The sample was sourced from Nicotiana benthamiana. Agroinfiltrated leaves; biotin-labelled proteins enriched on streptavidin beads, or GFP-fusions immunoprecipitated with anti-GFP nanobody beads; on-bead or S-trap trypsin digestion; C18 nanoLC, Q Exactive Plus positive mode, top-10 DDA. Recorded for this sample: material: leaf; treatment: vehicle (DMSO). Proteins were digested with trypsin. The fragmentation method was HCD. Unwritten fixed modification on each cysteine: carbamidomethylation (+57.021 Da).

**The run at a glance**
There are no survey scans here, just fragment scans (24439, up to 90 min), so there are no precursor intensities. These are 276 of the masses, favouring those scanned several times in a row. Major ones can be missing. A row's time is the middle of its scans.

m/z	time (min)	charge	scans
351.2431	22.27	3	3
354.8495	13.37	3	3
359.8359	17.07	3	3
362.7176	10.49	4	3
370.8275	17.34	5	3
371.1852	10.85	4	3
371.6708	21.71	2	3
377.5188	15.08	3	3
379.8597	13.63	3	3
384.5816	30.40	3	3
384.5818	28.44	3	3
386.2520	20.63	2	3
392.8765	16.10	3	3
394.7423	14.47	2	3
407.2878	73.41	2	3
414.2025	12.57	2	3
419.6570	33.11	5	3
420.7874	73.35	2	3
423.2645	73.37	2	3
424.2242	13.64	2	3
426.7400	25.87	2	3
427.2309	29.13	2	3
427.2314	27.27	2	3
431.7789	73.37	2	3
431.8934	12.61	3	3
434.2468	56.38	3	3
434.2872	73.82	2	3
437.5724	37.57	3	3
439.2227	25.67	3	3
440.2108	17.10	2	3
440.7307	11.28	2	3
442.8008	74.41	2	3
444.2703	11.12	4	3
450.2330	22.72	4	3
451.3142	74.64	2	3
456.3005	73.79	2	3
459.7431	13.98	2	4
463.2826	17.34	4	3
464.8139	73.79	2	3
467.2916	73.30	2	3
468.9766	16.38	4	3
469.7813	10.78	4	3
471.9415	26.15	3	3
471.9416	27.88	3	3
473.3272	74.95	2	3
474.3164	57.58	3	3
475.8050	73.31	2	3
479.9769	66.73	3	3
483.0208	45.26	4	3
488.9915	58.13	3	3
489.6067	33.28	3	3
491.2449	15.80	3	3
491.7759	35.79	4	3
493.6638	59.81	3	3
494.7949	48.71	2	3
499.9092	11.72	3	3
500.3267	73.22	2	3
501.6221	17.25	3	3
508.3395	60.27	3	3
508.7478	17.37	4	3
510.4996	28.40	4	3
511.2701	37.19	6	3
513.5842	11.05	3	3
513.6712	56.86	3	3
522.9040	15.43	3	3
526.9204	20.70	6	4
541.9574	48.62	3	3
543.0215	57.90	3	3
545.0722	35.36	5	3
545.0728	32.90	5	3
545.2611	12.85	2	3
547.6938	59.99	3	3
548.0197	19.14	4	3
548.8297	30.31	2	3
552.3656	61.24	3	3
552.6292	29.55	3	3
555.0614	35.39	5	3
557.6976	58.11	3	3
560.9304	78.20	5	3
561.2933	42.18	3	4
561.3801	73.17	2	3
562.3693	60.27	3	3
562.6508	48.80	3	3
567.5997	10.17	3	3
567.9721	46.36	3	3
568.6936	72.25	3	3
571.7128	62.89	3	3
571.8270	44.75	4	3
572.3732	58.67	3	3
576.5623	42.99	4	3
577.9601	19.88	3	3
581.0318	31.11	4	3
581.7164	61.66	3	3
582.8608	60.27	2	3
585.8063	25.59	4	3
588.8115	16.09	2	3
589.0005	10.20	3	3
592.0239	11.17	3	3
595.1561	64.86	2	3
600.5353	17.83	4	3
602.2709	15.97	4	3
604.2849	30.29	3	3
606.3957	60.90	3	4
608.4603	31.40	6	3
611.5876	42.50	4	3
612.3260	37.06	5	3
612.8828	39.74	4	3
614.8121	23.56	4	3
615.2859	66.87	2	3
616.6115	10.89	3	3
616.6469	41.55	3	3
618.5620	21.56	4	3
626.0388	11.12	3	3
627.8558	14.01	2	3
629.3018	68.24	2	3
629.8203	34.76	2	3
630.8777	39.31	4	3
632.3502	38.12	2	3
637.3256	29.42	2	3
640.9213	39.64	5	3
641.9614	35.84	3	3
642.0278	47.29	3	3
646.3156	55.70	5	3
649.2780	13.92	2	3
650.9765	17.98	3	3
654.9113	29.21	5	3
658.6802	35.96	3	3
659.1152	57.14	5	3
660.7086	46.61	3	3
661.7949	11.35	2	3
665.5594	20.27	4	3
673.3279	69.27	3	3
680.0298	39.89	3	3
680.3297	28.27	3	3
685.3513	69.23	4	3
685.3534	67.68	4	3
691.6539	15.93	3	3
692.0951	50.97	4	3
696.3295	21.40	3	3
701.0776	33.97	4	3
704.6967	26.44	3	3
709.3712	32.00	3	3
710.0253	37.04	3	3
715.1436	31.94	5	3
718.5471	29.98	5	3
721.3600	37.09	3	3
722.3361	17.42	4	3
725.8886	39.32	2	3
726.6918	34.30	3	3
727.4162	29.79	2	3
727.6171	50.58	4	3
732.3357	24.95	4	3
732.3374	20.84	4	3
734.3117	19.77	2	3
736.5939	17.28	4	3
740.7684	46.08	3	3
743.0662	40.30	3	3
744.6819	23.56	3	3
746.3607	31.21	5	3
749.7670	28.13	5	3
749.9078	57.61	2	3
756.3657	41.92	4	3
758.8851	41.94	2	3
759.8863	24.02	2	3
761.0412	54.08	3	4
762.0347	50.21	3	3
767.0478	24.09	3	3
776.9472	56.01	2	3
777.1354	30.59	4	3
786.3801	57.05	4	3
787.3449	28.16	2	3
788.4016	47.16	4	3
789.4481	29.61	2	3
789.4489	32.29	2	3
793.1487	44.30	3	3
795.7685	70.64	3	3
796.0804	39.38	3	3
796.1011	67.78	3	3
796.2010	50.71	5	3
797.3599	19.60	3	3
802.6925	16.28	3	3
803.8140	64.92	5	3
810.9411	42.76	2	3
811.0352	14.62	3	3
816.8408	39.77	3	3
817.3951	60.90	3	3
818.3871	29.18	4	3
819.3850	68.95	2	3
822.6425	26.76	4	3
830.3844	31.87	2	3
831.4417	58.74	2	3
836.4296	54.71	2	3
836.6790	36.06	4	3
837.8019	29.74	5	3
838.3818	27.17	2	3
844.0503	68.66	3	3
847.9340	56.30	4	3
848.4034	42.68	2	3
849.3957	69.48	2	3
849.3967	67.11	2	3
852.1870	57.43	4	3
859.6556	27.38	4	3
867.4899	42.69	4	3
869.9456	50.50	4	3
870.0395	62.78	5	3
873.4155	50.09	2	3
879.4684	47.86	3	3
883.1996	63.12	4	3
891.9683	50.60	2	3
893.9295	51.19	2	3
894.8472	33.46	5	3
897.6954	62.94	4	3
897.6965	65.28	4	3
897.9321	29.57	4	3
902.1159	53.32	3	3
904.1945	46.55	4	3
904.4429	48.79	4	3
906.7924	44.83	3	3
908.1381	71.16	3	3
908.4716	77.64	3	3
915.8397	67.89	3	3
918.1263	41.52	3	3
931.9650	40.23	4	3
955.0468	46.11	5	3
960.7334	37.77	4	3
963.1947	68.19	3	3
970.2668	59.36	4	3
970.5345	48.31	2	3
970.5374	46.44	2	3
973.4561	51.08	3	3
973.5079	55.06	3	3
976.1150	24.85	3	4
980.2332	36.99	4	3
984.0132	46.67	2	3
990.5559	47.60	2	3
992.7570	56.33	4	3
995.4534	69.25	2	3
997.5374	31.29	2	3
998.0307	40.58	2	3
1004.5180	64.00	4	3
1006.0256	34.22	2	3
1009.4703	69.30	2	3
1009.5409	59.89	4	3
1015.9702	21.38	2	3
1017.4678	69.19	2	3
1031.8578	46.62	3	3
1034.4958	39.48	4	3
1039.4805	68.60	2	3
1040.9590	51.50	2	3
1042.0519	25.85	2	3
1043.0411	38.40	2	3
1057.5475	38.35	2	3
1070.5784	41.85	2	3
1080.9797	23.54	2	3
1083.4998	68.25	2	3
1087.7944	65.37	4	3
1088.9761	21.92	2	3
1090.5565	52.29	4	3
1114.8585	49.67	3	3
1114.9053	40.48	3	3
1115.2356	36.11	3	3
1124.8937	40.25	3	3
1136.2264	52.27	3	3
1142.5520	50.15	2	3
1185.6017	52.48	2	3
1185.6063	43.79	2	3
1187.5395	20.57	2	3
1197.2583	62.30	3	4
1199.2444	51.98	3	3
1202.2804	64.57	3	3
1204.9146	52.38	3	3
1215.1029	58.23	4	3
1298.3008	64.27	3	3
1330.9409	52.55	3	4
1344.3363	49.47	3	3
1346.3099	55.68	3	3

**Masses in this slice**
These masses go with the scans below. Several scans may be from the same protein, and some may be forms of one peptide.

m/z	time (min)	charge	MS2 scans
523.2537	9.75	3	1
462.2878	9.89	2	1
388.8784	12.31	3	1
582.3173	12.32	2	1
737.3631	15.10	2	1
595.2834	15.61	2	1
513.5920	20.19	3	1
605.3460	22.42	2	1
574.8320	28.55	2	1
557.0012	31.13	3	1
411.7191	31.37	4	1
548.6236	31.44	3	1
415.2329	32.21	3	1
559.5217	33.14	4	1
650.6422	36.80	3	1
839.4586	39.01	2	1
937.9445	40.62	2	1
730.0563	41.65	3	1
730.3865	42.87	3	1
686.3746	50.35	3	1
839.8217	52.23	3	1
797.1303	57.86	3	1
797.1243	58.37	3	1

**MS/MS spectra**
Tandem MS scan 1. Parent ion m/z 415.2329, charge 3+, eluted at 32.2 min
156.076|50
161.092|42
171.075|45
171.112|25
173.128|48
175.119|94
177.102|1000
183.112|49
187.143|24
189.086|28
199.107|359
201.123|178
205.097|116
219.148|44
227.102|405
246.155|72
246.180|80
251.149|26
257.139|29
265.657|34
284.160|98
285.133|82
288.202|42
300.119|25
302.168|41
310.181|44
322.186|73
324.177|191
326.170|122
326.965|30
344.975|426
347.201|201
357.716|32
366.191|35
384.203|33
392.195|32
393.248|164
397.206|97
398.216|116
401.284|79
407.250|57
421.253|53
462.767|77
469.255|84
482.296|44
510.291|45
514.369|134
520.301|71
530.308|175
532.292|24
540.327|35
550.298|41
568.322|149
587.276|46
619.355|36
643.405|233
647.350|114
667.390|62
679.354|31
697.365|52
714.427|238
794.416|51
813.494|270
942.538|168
Likeliest peptide: GFPEVALHFVK
Confidence in the match: 99%
Protein: Coatomer subunit alpha (LOC107775546, A0A1S3YFI6, Nicotiana tabacum)
Peak labels: 177.102 a2, 813.494 y7, 714.427 y6, 347.201 y9 3+, 530.308 y4, 942.538 y8, 393.248 y3, 326.170 PEV internal, 205.097 b2, 398.216 LHF internal, 647.350 PEVALH internal, 397.206 PEVA internal, 469.255 ALHF internal, 246.180 y2, 462.767 y8-H2O 2+, 322.186 ALH internal, 520.301 y9 2+, 407.250 y7 2+, 421.253 VALH internal, 510.291 PEVAL internal, 265.657 y4 2+, 384.203 HFV internal, 357.716 y6 2+

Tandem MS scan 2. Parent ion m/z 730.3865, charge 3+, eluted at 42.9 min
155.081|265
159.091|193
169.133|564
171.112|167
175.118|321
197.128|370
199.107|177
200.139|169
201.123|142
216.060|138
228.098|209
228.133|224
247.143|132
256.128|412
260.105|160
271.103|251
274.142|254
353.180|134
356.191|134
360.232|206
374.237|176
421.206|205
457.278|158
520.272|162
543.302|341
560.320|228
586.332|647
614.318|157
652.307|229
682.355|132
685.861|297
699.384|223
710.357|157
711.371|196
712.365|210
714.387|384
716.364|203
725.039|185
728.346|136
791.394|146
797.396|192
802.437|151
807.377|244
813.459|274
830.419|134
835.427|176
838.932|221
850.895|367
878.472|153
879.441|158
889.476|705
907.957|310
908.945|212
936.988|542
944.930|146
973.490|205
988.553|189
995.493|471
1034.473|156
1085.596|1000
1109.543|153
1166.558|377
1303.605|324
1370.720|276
Likeliest peptide: SSVFVTPTPGMPVSQ[Deamidated]IWVQK
Confidence in the match: 98%
Protein: Coatomer subunit alpha (LOC107775546, A0A1S3YFI6, Nicotiana tabacum)
Peak labels: 1085.596 y9, 889.476 y7, 256.128 b3-H2O, 543.302 y9 2+, 685.861 y12 2+, 1370.720 y12, 274.142 b3, 560.320 y4, 712.365 PVSQ[Deamidated]IW internal, 973.490 b10, 421.206 b4, 159.091 immonium W, 988.553 y8, 835.427 y15 2+, 374.237 y3, 520.272 b5, 802.437 y6, 353.180 PTPG internal

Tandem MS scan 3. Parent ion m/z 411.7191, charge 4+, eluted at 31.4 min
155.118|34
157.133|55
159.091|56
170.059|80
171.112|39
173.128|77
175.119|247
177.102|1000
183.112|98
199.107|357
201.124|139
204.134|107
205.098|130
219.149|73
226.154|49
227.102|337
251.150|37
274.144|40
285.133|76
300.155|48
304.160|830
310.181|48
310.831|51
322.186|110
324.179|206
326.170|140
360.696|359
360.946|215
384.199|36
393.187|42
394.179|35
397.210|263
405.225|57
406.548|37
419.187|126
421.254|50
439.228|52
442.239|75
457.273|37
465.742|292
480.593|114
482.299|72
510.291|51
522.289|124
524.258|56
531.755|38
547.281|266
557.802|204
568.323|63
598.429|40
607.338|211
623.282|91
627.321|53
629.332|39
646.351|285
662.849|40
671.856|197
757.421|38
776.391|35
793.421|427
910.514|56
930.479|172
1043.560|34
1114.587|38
Against scan 1, this peptide measures about 400.17 Da heavier. Recurring here: that scan's b2. Shifted by that mass, divided by the ion's charge: that scan's y2 to 646.351 (y5 here), y3 to 793.421 (y6 here), y4 to 930.479 (y7 here), y4 2+ to 465.742 (y7 2+ here), y6 to 1114.587 (y9 here).
Likeliest peptide: GFPEVALHFVKDER
Confidence in the match: 99%
Protein: Coatomer subunit alpha (LOC107775546, A0A1S3YFI6, Nicotiana tabacum)
Peak labels: 177.102 a2, 304.160 y2, 793.421 y6, 360.696 y12 4+, 199.107 PE-CO internal, 227.102 PE internal, 465.742 y7 2+, 646.351 y5, 547.281 y4, 397.210 y6 2+, 175.119 y1, 360.946 y12 4+ M+1, 607.338 y10 2+, 557.802 y9 2+, 671.856 y11 2+, 930.479 y7, 326.170 PEV internal, 205.098 b2, 419.187 y3, 522.289 y8 2+, 480.593 y12 3+, 322.186 ALH internal, 285.133 HF internal, 405.225 y10 3+, 510.291 PEVAL internal, 310.831 y7 3+, 421.254 VALH internal, 300.155 EVA internal, 274.144 y4 2+, 662.849 y11-H2O 2+, 171.112 VA internal, 629.332 y5-NH3, 1114.587 y9, 251.150 LH internal, 384.199 HFV internal, 776.391 y6-NH3, 1043.560 y8

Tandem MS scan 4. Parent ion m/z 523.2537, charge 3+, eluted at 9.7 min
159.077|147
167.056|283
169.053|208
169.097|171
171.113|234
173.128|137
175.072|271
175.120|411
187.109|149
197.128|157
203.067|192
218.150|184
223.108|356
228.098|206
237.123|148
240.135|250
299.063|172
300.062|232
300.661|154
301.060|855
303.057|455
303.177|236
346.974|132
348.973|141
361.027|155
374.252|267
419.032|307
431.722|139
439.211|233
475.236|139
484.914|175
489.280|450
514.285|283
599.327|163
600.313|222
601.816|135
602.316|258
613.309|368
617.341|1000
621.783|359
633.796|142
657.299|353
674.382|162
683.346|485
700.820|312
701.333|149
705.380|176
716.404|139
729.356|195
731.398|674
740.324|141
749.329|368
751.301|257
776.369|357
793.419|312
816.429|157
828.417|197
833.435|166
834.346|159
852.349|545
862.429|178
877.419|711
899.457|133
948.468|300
Likeliest peptide: DSYGRGDTVQDAKR
Confidence in the match: 99%
Protein: Coatomer subunit alpha (LOC107775546, A0A1S3YFI6, Nicotiana tabacum)
Peak labels: 617.341 y5, 852.349 b8, 683.346 y12 2+, 489.280 y4, 175.120 y1, 175.072 a2, 374.252 y3, 751.301 b7, 600.313 y5-NH3, 203.067 b2, 484.914 y13 3+, 599.327 y5-H2O, 834.346 b8-H2O, 300.661 y5-NH3 2+, 716.404 y6, 601.816 y11 2+

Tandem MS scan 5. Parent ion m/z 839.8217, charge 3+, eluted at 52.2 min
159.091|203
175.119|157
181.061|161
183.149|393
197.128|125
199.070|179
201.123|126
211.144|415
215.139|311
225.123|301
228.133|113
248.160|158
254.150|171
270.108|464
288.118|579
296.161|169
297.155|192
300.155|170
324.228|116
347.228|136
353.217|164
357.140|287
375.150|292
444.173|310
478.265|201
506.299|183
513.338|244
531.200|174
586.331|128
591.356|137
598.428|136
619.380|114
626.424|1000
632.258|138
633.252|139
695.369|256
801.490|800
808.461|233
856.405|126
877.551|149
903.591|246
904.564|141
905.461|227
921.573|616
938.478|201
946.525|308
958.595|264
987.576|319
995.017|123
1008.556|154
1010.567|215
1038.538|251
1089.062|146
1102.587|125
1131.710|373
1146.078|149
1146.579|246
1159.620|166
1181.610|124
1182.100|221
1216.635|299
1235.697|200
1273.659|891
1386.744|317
Likeliest peptide: KASLLLPPTPILGGGDWPLLMVTK
Confidence in the match: 99%
Protein: Coatomer subunit alpha (LOC107775546, A0A1S3YFI6, Nicotiana tabacum)
Peak labels: 626.424 b6, 1273.659 y12, 801.490 y7, 921.573 b9, 1131.710 b11, 987.576 y8, 1386.744 y13, 946.525 y18 2+, 1216.635 y11, 513.338 b5, 159.091 immonium W, 478.265 y4, 506.299 PPTPI internal, 296.161 PPT internal, 1159.620 y10, 248.160 y2, 591.356 y5, 598.428 a6, 347.228 y3, 1102.587 y9, 324.228 LLP internal, 619.380 PPTPIL internal, 228.133 LGG internal

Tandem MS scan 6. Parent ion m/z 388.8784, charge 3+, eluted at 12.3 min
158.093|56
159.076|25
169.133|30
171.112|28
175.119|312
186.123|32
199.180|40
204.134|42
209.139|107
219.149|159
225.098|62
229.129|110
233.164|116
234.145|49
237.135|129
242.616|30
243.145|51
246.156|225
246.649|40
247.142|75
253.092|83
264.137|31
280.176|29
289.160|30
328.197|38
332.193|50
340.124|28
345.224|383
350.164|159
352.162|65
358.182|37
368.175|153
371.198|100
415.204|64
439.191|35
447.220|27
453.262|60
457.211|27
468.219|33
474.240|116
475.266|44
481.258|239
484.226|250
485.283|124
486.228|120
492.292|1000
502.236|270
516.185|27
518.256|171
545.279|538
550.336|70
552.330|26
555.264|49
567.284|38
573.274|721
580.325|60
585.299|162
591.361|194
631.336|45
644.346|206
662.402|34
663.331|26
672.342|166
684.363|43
Likeliest peptide: RGSGGSAVFVAR with an M+1 precursor
Confidence in the match: 90%
Protein: Coatomer subunit alpha (LOC107775546, A0A1S3YFI6, Nicotiana tabacum)
Peak labels: 492.292 y4, 573.274 b7, 545.279 a7, 345.224 y3, 175.119 y1, 502.236 b6, 484.226 b6-H2O, 246.156 y2, 644.346 a8, 591.361 y5, 672.342 b8, 219.149 VF-CO internal, 474.240 a6, 229.129 y2-NH3, 247.142 VF internal, 415.204 b5, 158.093 y1-NH3, 555.264 b7-H2O, 475.266 y4-NH3, 246.649 y4 2+, 328.197 y3-NH3, 358.182 b4, 662.402 y6, 242.616 b6-H2O 2+, 171.112 AV internal, 159.076 SA internal

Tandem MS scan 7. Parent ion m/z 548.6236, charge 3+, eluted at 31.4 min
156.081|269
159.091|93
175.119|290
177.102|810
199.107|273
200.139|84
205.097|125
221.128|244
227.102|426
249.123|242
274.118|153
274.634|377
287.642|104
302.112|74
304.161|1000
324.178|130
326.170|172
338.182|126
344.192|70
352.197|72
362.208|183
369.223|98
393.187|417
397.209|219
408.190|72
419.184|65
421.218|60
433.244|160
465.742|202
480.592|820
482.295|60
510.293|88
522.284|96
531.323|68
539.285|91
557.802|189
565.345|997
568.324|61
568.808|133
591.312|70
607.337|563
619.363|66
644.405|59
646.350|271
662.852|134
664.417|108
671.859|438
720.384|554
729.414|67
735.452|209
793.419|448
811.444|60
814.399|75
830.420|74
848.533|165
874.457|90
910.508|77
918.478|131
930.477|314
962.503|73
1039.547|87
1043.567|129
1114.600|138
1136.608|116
The same neutral mass as scan 3, in a different charge state and at about the same time. Shared peaks include that scan's y7 2+, y8, y8 2+, y9, y9 2+, y10 2+, y11 2+ and y12 3+.
Likeliest peptide: GFPEVALHFVKDER
Confidence in the match: 99%
Protein: Coatomer subunit alpha (LOC107775546, A0A1S3YFI6, Nicotiana tabacum)
Peak labels: 304.161 y2, 480.592 y12 3+, 177.102 a2, 607.337 y10 2+, 720.384 y12 2+, 793.419 y6, 671.859 y11 2+, 227.102 PE internal, 930.477 y7, 175.119 y1, 199.107 PE-CO internal, 646.350 y5, 397.209 y6 2+, 465.742 y7 2+, 557.802 y9 2+, 326.170 PEV internal, 1114.600 y9, 662.852 y11-H2O 2+, 1043.567 y8, 205.097 b2, 522.284 y8 2+, 510.293 PEVAL internal, 419.184 y3
Probably mixed in: TFLAVPVPPR (2+), giving 249.123 b2, 362.208 b3, 369.223 y3, 433.244 b4, 565.345 y5, 664.417 y6, 735.452 y7, 848.533 y8

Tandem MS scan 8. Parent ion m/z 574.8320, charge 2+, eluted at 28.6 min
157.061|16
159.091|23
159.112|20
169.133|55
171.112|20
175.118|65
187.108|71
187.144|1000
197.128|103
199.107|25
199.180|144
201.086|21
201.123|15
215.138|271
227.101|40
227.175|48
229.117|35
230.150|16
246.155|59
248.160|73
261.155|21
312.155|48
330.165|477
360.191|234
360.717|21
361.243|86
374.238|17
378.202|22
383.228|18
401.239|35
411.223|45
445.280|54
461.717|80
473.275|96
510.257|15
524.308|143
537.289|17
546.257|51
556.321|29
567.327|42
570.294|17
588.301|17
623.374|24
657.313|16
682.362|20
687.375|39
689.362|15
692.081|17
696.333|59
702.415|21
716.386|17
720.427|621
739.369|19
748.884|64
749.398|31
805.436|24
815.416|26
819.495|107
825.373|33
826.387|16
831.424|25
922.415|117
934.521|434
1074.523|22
Likeliest peptide: TLDVPVYITK
Confidence in the match: 99%
Protein: Coatomer subunit alpha (LOC107775546, A0A1S3YFI6, Nicotiana tabacum)
Peak labels: 187.144 a2, 720.427 y6, 330.165 b3, 934.521 y8, 215.138 b2, 360.191 PVY internal, 524.308 y4, 819.495 y7, 197.128 b2-H2O, 473.275 PVYI internal, 361.243 y3, 248.160 y2, 312.155 b3-H2O, 411.223 b4-H2O, 229.117 LD internal, 623.374 y5, 378.202 YIT internal, 360.717 y6 2+, 702.415 y6-H2O, 230.150 y2-H2O, 201.123 LD-CO internal

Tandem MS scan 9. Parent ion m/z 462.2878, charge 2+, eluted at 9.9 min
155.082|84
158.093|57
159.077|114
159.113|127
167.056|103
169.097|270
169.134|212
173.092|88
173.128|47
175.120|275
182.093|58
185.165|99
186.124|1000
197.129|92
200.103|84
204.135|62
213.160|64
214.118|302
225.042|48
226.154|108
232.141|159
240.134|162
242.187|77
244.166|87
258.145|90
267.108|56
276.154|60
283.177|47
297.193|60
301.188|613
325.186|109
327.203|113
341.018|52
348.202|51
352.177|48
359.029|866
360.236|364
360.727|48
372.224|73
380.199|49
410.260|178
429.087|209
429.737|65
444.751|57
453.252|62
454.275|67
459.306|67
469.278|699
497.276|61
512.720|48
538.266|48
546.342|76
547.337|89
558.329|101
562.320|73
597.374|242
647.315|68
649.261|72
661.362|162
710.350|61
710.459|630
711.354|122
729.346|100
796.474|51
Likeliest peptide: NVLKPAPGK
Confidence in the match: 99%
Protein: DnaJ protein ERDJ3B (LOC107792892, A0A1S4A208, Nicotiana tabacum)
Peak labels: 186.124 a2, 469.278 y5, 710.459 y7, 301.188 y3, 214.118 b2, 597.374 y6, 327.203 b3, 372.224 y4, 204.135 y2, 297.193 KPA internal, 360.727 b7 2+, 283.177 y3-H2O

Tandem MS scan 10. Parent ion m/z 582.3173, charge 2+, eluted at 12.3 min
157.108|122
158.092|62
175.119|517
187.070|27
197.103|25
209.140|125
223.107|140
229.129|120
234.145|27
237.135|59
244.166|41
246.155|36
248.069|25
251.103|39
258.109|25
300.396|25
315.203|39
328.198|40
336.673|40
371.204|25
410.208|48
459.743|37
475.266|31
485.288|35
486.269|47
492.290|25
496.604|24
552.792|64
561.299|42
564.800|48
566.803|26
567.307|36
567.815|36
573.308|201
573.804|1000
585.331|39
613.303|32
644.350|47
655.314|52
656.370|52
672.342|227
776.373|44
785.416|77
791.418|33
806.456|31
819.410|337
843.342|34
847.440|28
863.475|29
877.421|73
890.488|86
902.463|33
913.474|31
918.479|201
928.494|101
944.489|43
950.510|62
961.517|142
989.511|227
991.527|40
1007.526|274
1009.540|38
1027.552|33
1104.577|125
Likeliest peptide: RGSGGSAVFVAR
Confidence in the match: 99%
Protein: Coatomer subunit alpha (LOC107775546, A0A1S3YFI6, Nicotiana tabacum)
Peak labels: 573.804 precursor-NH3 2+, 175.119 y1, 819.410 b9, 1007.526 y11, 989.511 b11, 672.342 b8, 918.479 b10, 573.308 precursor-H2O 2+, 961.517 a11, 157.108 y1-H2O, 229.129 y2-NH3, 890.488 a10, 950.510 y10, 158.092 y1-NH3, 655.314 b8-NH3, 410.208 b9 2+, 644.350 a8, 328.198 y3-NH3, 336.673 b8 2+, 459.743 b10 2+, 246.155 y2, 791.418 a9, 475.266 y4-NH3, 806.456 y8, 863.475 y9, 492.290 y4, 197.103 b2-NH3

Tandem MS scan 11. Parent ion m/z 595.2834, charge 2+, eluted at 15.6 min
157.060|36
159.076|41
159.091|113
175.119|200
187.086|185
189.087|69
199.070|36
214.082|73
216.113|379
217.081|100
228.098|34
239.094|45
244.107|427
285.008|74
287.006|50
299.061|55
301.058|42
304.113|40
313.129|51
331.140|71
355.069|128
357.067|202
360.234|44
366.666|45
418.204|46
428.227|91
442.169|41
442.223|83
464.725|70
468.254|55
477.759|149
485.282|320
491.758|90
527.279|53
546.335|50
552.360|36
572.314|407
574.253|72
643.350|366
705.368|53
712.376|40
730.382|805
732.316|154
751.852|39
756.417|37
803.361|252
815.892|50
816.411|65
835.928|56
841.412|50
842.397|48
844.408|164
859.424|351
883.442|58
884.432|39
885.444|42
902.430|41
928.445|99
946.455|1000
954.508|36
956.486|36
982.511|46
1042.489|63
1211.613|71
Likeliest peptide: GWSESASPNVR
Confidence in the match: 99%
Protein: Coatomer subunit alpha (LOC107775546, A0A1S3YFI6, Nicotiana tabacum)
Peak labels: 946.455 y9, 730.382 y7, 244.107 b2, 572.314 y5, 216.113 a2, 643.350 y6, 859.424 y8, 485.282 y4, 175.119 y1, 159.091 immonium W, 217.081 SE internal, 928.445 y9-H2O, 331.140 b3, 464.725 y9-H2O 2+, 189.087 SE-CO internal, 468.254 y4-NH3, 313.129 b3-H2O, 841.412 y8-H2O, 842.397 y8-NH3, 159.076 SA internal, 442.169 b4-H2O, 712.376 y7-H2O, 304.113 SES internal, 199.070 SE-H2O internal

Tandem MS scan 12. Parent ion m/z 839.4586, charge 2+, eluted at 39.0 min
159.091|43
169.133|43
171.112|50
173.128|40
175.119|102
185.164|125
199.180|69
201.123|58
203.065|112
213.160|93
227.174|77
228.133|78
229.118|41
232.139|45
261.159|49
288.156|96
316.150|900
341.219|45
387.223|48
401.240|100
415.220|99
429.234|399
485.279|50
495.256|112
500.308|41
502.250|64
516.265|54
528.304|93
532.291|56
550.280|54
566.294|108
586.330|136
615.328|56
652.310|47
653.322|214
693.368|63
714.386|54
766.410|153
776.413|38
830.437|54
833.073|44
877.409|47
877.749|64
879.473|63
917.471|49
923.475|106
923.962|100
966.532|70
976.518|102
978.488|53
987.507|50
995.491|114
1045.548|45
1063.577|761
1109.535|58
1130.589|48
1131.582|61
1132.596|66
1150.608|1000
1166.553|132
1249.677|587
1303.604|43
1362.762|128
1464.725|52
Likeliest peptide: SDIIVSPSILSANFSK
Confidence in the match: 99%
Protein: ribulose-phosphate 3-epimerase (LOC104244652, A0A1U7Y5L6, Nicotiana sylvestris)
Peak labels: 1150.608 y11, 316.150 b3, 1063.577 y10, 1249.677 y12, 429.234 b4, 653.322 y6, 766.410 y7, 1362.762 y13, 185.164 IV-CO internal, 495.256 y4, 203.065 b2, 566.294 y5, 401.240 a4, 288.156 a3, 213.160 IV internal, 528.304 b5, 227.174 II internal, 966.532 y9, 199.180 II-CO internal, 1132.596 y11-H2O, 201.123 SI internal, 532.291 y10 2+, 615.328 b6, 830.437 precursor-H2O 2+, 500.308 a5, 229.118 DI internal, 173.128 SI-CO internal

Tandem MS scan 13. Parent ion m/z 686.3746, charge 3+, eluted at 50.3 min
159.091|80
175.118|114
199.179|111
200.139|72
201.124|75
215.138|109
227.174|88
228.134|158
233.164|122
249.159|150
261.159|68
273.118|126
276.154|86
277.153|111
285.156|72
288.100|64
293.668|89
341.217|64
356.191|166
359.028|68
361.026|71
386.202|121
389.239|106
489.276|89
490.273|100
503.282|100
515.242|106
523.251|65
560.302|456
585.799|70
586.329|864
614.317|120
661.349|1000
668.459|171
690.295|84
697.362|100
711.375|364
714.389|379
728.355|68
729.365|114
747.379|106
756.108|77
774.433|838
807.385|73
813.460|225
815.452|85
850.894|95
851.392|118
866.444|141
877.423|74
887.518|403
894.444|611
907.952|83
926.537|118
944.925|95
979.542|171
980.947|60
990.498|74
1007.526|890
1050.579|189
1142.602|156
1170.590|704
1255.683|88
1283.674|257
Likeliest peptide: NFERLSFLYLITGNLEK
Confidence in the match: 99%
Protein: Coatomer subunit alpha (LOC107775546, A0A1S3YFI6, Nicotiana tabacum)
Peak labels: 661.349 y6, 1007.526 b8, 774.433 y7, 1170.590 b9, 894.444 b7, 560.302 y5, 887.518 y8, 1283.674 b10, 1050.579 y9, 228.134 NL internal, 1142.602 a9, 249.159 LY-CO internal, 866.444 a7, 273.118 TGN internal, 233.164 FL-CO internal, 386.202 ITGN internal, 729.365 b6-H2O, 199.179 LI-CO internal, 277.153 LY internal, 215.138 IT internal, 389.239 y3, 747.379 b6, 503.282 y4, 1255.683 a10, 227.174 LI internal, 276.154 y2, 201.124 LS internal, 990.498 b8-NH3, 877.423 b7-NH3, 285.156 GNL internal, 200.139 NL-CO internal, 585.799 b9 2+, 261.159 FL internal

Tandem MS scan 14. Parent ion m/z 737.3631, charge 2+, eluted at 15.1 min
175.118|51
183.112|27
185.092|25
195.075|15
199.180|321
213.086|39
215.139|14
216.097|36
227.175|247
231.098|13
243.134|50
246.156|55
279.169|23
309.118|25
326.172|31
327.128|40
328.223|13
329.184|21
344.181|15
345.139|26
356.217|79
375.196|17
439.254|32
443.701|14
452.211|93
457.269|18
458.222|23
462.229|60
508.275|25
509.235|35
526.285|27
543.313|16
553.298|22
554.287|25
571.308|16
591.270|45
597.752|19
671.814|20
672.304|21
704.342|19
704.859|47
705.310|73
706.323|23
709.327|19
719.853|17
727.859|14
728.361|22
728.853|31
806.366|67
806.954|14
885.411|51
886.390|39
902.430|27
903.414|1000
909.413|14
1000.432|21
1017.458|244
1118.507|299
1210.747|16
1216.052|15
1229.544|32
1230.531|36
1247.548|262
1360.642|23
Likeliest peptide: LLETNPTNESQ[Deamidated]AR
Confidence in the match: 99%
Protein: Coatomer subunit alpha (LOC107775546, A0A1S3YFI6, Nicotiana tabacum)
Peak labels: 903.414 y8, 199.180 a2, 1118.507 y10, 1247.548 y11, 227.175 b2, 1017.458 y9, 452.211 y8 2+, 356.217 b3, 705.310 y6, 806.366 y7, 462.229 y4, 246.156 y2, 885.411 y8-H2O, 175.118 y1, 243.134 LE internal, 591.270 y5, 327.128 ETN-H2O internal, 886.390 y8-NH3, 213.086 ET-H2O internal, 1230.531 y11-NH3, 216.097 TN internal, 509.235 y9 2+, 439.254 b4-H2O, 1229.544 y11-H2O, 326.172 LET-H2O internal, 728.853 precursor-NH3 2+, 345.139 ETN internal, 554.287 b5-NH3, 458.222 LETN internal, 1360.642 y12, 553.298 b5-H2O, 728.361 precursor-H2O 2+, 1000.432 y9-NH3, 672.304 y12-NH3 2+, 671.814 y12-H2O 2+, 457.269 b4, 375.196 y3, 571.308 b5, 543.313 a5, 344.181 LET internal, 215.139 LE-CO internal, 443.701 y8-NH3 2+, 231.098 ET internal, 328.223 a3

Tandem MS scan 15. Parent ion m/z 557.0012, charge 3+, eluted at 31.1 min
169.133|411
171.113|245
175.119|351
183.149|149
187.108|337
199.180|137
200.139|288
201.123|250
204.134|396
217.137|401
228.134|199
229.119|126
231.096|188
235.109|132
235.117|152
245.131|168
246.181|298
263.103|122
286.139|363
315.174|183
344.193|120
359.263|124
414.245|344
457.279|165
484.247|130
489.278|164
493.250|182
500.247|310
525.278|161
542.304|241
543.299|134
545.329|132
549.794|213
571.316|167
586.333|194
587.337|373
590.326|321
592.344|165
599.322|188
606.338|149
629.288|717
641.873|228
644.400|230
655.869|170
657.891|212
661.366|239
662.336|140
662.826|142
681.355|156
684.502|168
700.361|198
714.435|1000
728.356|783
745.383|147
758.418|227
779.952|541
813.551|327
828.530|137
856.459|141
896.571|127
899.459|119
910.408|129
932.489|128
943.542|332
Likeliest peptide: REVDEVKELIVIVK
Confidence in the match: 99%
Protein: Coatomer subunit alpha (LOC107775546, A0A1S3YFI6, Nicotiana tabacum)
Peak labels: 728.356 b6, 629.288 b5, 813.551 y7, 500.247 b4, 246.181 y2, 549.794 b9 2+, 700.361 a6, 493.250 b8 2+, 655.869 b11 2+, 684.502 y6, 606.338 b10 2+, 856.459 b7, 484.247 b8-H2O 2+, 359.263 y3

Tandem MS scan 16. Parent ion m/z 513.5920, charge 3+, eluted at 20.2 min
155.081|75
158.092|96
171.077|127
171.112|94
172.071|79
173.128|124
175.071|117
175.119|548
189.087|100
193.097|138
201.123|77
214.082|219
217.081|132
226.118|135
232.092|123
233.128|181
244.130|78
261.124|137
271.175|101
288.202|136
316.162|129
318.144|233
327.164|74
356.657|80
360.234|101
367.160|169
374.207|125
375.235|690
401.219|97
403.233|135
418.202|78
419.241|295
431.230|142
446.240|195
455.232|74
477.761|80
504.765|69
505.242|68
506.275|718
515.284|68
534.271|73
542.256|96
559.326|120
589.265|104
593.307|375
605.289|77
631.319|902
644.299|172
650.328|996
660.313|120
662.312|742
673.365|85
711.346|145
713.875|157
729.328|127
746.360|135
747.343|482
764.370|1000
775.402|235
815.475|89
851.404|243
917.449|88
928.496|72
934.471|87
Likeliest peptide: TDKPYGINGSMSLR
Confidence in the match: 99%
Protein: Photosystem II 10 kDa polypeptide, chloroplastic (PSBR, Q40519, Nicotiana tabacum)
Peak labels: 764.370 y7, 650.328 y6, 662.312 b6, 506.275 y4, 375.235 y3, 175.119 y1, 747.343 y7-NH3, 593.307 y5, 775.402 b7, 318.144 PYG internal, 446.240 KPYG internal, 233.128 PY-CO internal, 644.299 b6-H2O, 431.230 PYGI internal, 261.124 PY internal, 288.202 y2, 746.360 y7-H2O, 217.081 b2, 173.128 SL-CO internal, 271.175 y2-NH3, 189.087 a2, 158.092 y1-NH3, 171.112 GI internal, 917.449 y9-NH3, 934.471 y9, 172.071 NG internal, 244.130 DK internal, 201.123 SL internal, 605.289 b5, 327.164 b3-H2O

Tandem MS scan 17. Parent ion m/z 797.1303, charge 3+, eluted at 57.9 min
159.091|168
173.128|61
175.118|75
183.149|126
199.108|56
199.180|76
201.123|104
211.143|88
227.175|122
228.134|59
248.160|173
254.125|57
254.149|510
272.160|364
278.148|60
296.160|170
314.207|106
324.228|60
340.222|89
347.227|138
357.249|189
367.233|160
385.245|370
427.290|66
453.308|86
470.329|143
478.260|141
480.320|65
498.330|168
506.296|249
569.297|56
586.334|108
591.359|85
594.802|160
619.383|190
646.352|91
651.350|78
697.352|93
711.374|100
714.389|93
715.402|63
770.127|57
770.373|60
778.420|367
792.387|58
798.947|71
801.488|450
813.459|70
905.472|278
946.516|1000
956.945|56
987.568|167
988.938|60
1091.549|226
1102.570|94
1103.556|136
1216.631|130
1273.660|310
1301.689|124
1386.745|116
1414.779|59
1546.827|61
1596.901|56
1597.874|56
Relative to scan 5, this peptide measures about 128.07 Da lighter. Recurring here: that scan's y4, y5, y7, y8, y11, y12, y13 and y18 2+.
Likeliest peptide: ASLLLPPTPILGGGDWPLLMVTK
Confidence in the match: 90%
Protein: Coatomer subunit alpha (LOC107775546, A0A1S3YFI6, Nicotiana tabacum)
Peak labels: 946.516 y18 2+, 254.149 b3-H2O, 801.488 y7, 385.245 b4, 272.160 b3, 1273.660 y12, 506.296 PPTPI internal, 619.383 PPTPIL internal, 357.249 a4, 248.160 y2, 296.160 PPT internal, 498.330 b5, 159.091 immonium W, 987.568 y8, 367.233 b4-H2O, 470.329 a5, 478.260 y4, 347.227 y3, 1216.631 y11, 183.149 LP-CO internal, 227.175 LL internal, 1386.745 y13, 314.207 SLL internal, 201.123 SL internal, 211.143 LP internal, 591.359 y5, 199.180 LL-CO internal, 798.947 y15 2+, 427.290 SLLL internal, 480.320 b5-H2O, 173.128 SL-CO internal, 278.148 PPT-H2O internal, 324.228 LLP internal, 228.134 LGG internal, 199.108 PT internal, 1596.901 y15

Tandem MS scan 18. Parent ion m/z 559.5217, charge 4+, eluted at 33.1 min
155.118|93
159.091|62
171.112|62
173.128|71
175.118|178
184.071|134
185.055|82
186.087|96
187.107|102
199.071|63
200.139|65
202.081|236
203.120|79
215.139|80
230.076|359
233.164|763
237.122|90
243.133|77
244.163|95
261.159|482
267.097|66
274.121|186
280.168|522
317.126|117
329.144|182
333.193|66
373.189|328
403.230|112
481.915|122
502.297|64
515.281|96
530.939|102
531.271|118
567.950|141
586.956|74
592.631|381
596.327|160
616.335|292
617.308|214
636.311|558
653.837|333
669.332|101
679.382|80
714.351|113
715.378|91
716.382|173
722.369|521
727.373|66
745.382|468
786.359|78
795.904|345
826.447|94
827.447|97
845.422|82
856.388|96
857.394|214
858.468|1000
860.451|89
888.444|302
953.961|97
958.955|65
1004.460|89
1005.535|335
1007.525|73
Likeliest peptide: NDVMGQFHDALYLGDVRER
Confidence in the match: 99%
Protein: Coatomer subunit alpha (LOC107775546, A0A1S3YFI6, Nicotiana tabacum)
Peak labels: 636.311 y16 3+, 280.168 y4 2+, 722.369 y12 2+, 592.631 y15 3+, 230.076 b2, 795.904 y13 2+, 653.837 y11 2+, 888.444 y15 2+, 202.081 a2, 329.144 b3, 175.118 y1, 596.327 y10 2+, 481.915 y12 3+, 531.271 y13 3+ M+1, 317.126 MGQ internal, 714.351 y6-NH3, 530.939 y13 3+, 669.332 y17 3+, 827.447 y7-H2O M+1, 953.961 y16 2+, 186.087 GQ internal, 826.447 y7-H2O, 1007.525 y8, 171.112 LG internal

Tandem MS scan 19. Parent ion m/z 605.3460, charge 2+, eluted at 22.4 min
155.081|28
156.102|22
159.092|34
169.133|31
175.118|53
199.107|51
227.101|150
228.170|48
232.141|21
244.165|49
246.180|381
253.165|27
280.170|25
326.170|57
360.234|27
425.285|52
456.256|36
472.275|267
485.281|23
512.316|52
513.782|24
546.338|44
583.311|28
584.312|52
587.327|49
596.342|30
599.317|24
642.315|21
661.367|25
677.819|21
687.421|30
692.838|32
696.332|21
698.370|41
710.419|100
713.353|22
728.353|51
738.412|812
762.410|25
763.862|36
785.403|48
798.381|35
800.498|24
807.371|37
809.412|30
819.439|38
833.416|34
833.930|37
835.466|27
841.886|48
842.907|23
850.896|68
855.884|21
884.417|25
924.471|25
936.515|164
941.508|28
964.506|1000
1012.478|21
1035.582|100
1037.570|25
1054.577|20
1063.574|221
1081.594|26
Likeliest peptide: [Acetyl]-IIRSPEPEVK
Confidence in the match: 99%
Protein: Photosystem I P700 chlorophyll a apoprotein A1 (psaA, Q3C1H8, Nicotiana sylvestris)
Peak labels: 964.506 b8, 738.412 b6, 246.180 y2, 472.275 y4, 1063.574 b9, 936.515 a8, 227.101 PE internal, 710.419 a6, 1035.582 a9, 326.170 PEV internal, 425.285 b3, 512.316 b4, 199.107 PE-CO internal, 228.170 y2-H2O, 785.403 y7, 698.370 y6, 596.342 precursor-H2O 2+, 941.508 y8, 583.311 y5-H2O, 835.466 b7, 924.471 y8-NH3, 156.102 b1, 1054.577 y9

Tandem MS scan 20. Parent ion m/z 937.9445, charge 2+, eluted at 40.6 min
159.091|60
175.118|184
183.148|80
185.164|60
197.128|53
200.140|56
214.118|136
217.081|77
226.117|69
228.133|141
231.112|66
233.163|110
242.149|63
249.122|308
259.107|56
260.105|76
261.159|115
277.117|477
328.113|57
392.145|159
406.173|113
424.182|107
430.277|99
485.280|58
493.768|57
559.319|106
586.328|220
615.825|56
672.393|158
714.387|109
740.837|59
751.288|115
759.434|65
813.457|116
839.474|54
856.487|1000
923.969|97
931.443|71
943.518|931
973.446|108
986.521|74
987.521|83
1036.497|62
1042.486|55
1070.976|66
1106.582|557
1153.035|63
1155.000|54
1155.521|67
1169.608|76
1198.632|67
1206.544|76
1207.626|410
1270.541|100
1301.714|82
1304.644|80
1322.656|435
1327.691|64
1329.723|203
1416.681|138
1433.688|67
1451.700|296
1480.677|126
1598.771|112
Likeliest peptide: EFFEDTYSPSIEAALR
Confidence in the match: 75%
Other contenders: other (prob. 25%)
Peak labels: 856.487 y8, 943.518 y9, 1106.582 y10, 277.117 b2, 1322.656 y12, 1207.626 y11, 249.122 a2, 1451.700 y13, 175.118 y1, 392.145 FED internal, 751.288 b6-H2O, 406.173 b3-H2O, 1598.771 y14, 424.182 b3, 559.319 y5, 430.277 y4, 1304.644 y12-H2O, 217.081 DT internal, 1433.688 y13-H2O, 759.434 y7, 259.107 b2-H2O

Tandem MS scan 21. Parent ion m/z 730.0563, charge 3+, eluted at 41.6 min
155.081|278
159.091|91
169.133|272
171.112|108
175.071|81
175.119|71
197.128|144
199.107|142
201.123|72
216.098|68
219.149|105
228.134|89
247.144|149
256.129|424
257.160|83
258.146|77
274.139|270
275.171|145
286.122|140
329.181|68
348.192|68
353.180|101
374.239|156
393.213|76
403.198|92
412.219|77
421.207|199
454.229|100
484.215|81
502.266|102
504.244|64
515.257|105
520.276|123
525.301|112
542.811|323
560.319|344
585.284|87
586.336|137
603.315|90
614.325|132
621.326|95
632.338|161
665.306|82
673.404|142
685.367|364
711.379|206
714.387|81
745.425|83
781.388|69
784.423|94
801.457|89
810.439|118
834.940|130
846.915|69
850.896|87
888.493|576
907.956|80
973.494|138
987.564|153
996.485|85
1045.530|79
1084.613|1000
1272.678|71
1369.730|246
Relative to scan 2, the neutral mass is about 0.99 Da lighter. Shared peaks include scan 2's b3, b4, b5, b10, y3 and y4. Moved by the same mass, divided by the ion's charge: scan 2's y6 to 801.457, y7 to 888.493, y8 to 987.564, y9 to 1084.613, y9 2+ to 542.811.
Likeliest peptide: SSVFVTPTPGMPVSQIWVQK
Confidence in the match: 99%
Protein: Coatomer subunit alpha (LOC107775546, A0A1S3YFI6, Nicotiana tabacum)
Peak labels: 1084.613 y9, 888.493 y7, 256.129 b3-H2O, 685.367 y12 2+, 560.319 y4, 542.811 y9 2+, 155.081 PG internal, 169.133 PV-CO internal, 274.139 b3, 1369.730 y12, 711.379 PVSQIW internal, 421.207 b4, 374.239 y3, 987.564 y8, 247.144 VF internal, 275.171 y2, 197.128 PV internal, 673.404 y5, 199.107 TP internal, 286.122 PGM internal, 973.494 b10, 834.940 y15 2+, 520.276 b5, 525.301 PVSQI internal, 171.112 TP-CO internal, 219.149 VF-CO internal, 515.257 SQIW internal, 502.266 b5-H2O, 353.180 PTPG internal, 621.326 b6, 784.423 y14 2+, 403.198 b4-H2O, 159.091 immonium W, 603.315 b6-H2O, 801.457 y6, 228.134 VQ internal, 257.160 y2-H2O, 175.071 b2, 412.219 PVSQ internal, 258.146 y2-NH3, 393.213 a4, 201.123 VT internal, 1272.678 y11, 329.181 SQI internal, 348.192 FVT internal, 216.098 SQ internal

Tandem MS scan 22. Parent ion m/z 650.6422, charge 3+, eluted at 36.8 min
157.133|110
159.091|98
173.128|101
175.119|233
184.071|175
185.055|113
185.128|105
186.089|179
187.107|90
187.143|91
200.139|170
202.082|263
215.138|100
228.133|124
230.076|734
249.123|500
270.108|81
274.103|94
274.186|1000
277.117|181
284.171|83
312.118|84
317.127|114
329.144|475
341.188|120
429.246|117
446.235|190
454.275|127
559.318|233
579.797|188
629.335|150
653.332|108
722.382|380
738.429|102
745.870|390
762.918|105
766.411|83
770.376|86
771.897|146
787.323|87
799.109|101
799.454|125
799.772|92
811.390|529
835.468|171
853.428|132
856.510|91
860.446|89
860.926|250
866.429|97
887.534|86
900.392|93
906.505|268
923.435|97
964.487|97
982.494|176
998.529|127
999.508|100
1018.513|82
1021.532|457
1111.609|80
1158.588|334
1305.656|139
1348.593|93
Relative to scan 18, the neutral mass is about 285.15 Da lighter. Recurring here: that scan's b2, b3 and y1. Shifted by that mass, divided by the ion's charge: scan 18's y8 to 722.382 (y6 here), y12 2+ to 579.797 (y10 2+ here), y13 2+ to 653.332 (y11 2+ here), y15 2+ to 745.870 (y13 2+ here), y16 2+ to 811.390 (y14 2+ here).
Likeliest peptide: NDVMGQFHDALYLGDVR
Confidence in the match: 99%
Protein: Coatomer subunit alpha (LOC107775546, A0A1S3YFI6, Nicotiana tabacum)
Peak labels: 274.186 y2, 230.076 b2, 811.390 y14 2+, 329.144 b3, 1021.532 y9, 745.870 y13 2+, 722.382 y6, 1158.588 y10, 906.505 y8, 202.082 a2, 860.926 y15 2+, 175.119 y1, 559.318 y5, 446.235 y4, 579.797 y10 2+, 186.089 GQ internal, 835.468 y7, 1305.656 y11, 317.127 MGQ internal, 157.133 AL-CO internal, 653.332 y11 2+, 185.128 AL internal, 312.118 b3-NH3

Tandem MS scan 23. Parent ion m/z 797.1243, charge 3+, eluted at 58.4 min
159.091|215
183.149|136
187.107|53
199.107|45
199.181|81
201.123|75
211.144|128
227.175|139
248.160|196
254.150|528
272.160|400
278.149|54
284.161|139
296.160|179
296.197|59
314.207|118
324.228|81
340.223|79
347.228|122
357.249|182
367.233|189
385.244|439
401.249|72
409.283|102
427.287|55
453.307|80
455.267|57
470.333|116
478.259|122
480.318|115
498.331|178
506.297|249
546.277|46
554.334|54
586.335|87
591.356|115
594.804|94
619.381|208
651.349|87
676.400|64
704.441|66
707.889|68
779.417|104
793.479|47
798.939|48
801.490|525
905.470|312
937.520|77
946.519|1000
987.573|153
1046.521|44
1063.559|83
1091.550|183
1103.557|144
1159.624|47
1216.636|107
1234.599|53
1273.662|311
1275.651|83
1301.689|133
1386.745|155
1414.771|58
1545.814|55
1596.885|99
Same precursor as scan 17. Shared peaks include that scan's y7, y8, y11, y12, y13, y15, y15 2+ and y18 2+.
Likeliest peptide: ASLLLPPTPILGGGDWPLLMVTK
Confidence in the match: 99%
Protein: Coatomer subunit alpha (LOC107775546, A0A1S3YFI6, Nicotiana tabacum)
Peak labels: 946.519 y18 2+, 254.150 b3-H2O, 801.490 y7, 385.244 b4, 272.160 b3, 1273.662 y12, 506.297 PPTPI internal, 159.091 immonium W, 619.381 PPTPIL internal, 248.160 y2, 367.233 b4-H2O, 357.249 a4, 296.160 PPT internal, 498.331 b5, 1386.745 y13, 987.573 y8, 227.175 LL internal, 183.149 LP-CO internal, 211.144 LP internal, 347.228 y3, 314.207 SLL internal, 470.333 a5, 591.356 y5, 480.318 b5-H2O, 1216.636 y11, 1596.885 y15, 199.181 LL-CO internal, 324.228 LLP internal, 937.520 y18-H2O 2+, 201.123 SL internal, 401.249 y7 2+, 704.441 y6, 296.197 SLL-H2O internal, 455.267 PLLM internal, 278.149 PPT-H2O internal, 554.334 PLLMV internal, 798.939 y15 2+, 793.479 b8, 1159.624 y10, 199.107 PT internal

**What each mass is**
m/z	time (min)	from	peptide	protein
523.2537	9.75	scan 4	DSYGRGDTVQDAKR	Coatomer subunit alpha (A0A1S3YFI6)
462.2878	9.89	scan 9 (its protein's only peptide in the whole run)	NVLKPAPGK	DnaJ protein ERDJ3B (A0A1S4A208) (rests on one peptide)
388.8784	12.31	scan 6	RGSGGSAVFVAR with an M+1 precursor	Coatomer subunit alpha (A0A1S3YFI6)
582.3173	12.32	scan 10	RGSGGSAVFVAR	Coatomer subunit alpha (A0A1S3YFI6)
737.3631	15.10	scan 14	LLETNPTNESQ[Deamidated]AR	Coatomer subunit alpha (A0A1S3YFI6)
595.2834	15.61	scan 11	GWSESASPNVR	Coatomer subunit alpha (A0A1S3YFI6)
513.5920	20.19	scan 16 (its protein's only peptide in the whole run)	TDKPYGINGSMSLR	PSBR (rests on one peptide)
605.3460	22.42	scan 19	[Acetyl]-IIRSPEPEVK	psaA
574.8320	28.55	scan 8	TLDVPVYITK	Coatomer subunit alpha (A0A1S3YFI6)
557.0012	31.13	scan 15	REVDEVKELIVIVK	Coatomer subunit alpha (A0A1S3YFI6)
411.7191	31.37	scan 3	GFPEVALHFVKDER	Coatomer subunit alpha (A0A1S3YFI6)
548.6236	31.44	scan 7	GFPEVALHFVKDER	Coatomer subunit alpha (A0A1S3YFI6)
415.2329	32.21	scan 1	GFPEVALHFVK	Coatomer subunit alpha (A0A1S3YFI6)
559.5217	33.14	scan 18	NDVMGQFHDALYLGDVRER	Coatomer subunit alpha (A0A1S3YFI6)
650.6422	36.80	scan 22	NDVMGQFHDALYLGDVR	Coatomer subunit alpha (A0A1S3YFI6)
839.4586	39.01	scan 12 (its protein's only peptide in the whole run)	SDIIVSPSILSANFSK	ribulose-phosphate 3-epimerase (A0A1U7Y5L6) (rests on one peptide)
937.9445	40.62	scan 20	EFFEDTYSPSIEAALR (uncertain)	-
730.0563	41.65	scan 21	SSVFVTPTPGMPVSQIWVQK	Coatomer subunit alpha (A0A1S3YFI6)
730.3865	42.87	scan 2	SSVFVTPTPGMPVSQ[Deamidated]IWVQK	Coatomer subunit alpha (A0A1S3YFI6)
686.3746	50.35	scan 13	NFERLSFLYLITGNLEK	Coatomer subunit alpha (A0A1S3YFI6)
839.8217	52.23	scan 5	KASLLLPPTPILGGGDWPLLMVTK	Coatomer subunit alpha (A0A1S3YFI6)
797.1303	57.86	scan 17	ASLLLPPTPILGGGDWPLLMVTK	Coatomer subunit alpha (A0A1S3YFI6)
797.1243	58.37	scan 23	ASLLLPPTPILGGGDWPLLMVTK	Coatomer subunit alpha (A0A1S3YFI6)

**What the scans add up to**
- Scans 1, 2, 3, 4, 5, 6, 7, 8, 10, 11, 13, 14, 15, 17, 18, 21, 22 and 23: 14 peptides of Coatomer subunit alpha (LOC107775546, A0A1S3YFI6, Nicotiana tabacum). These scans cover residues 399-423, 565-574, 635-648, 701-717, 729-747, 792-815, 900-919, 982-992, 1043-1056 and 1122-1134 of its 1219 residues.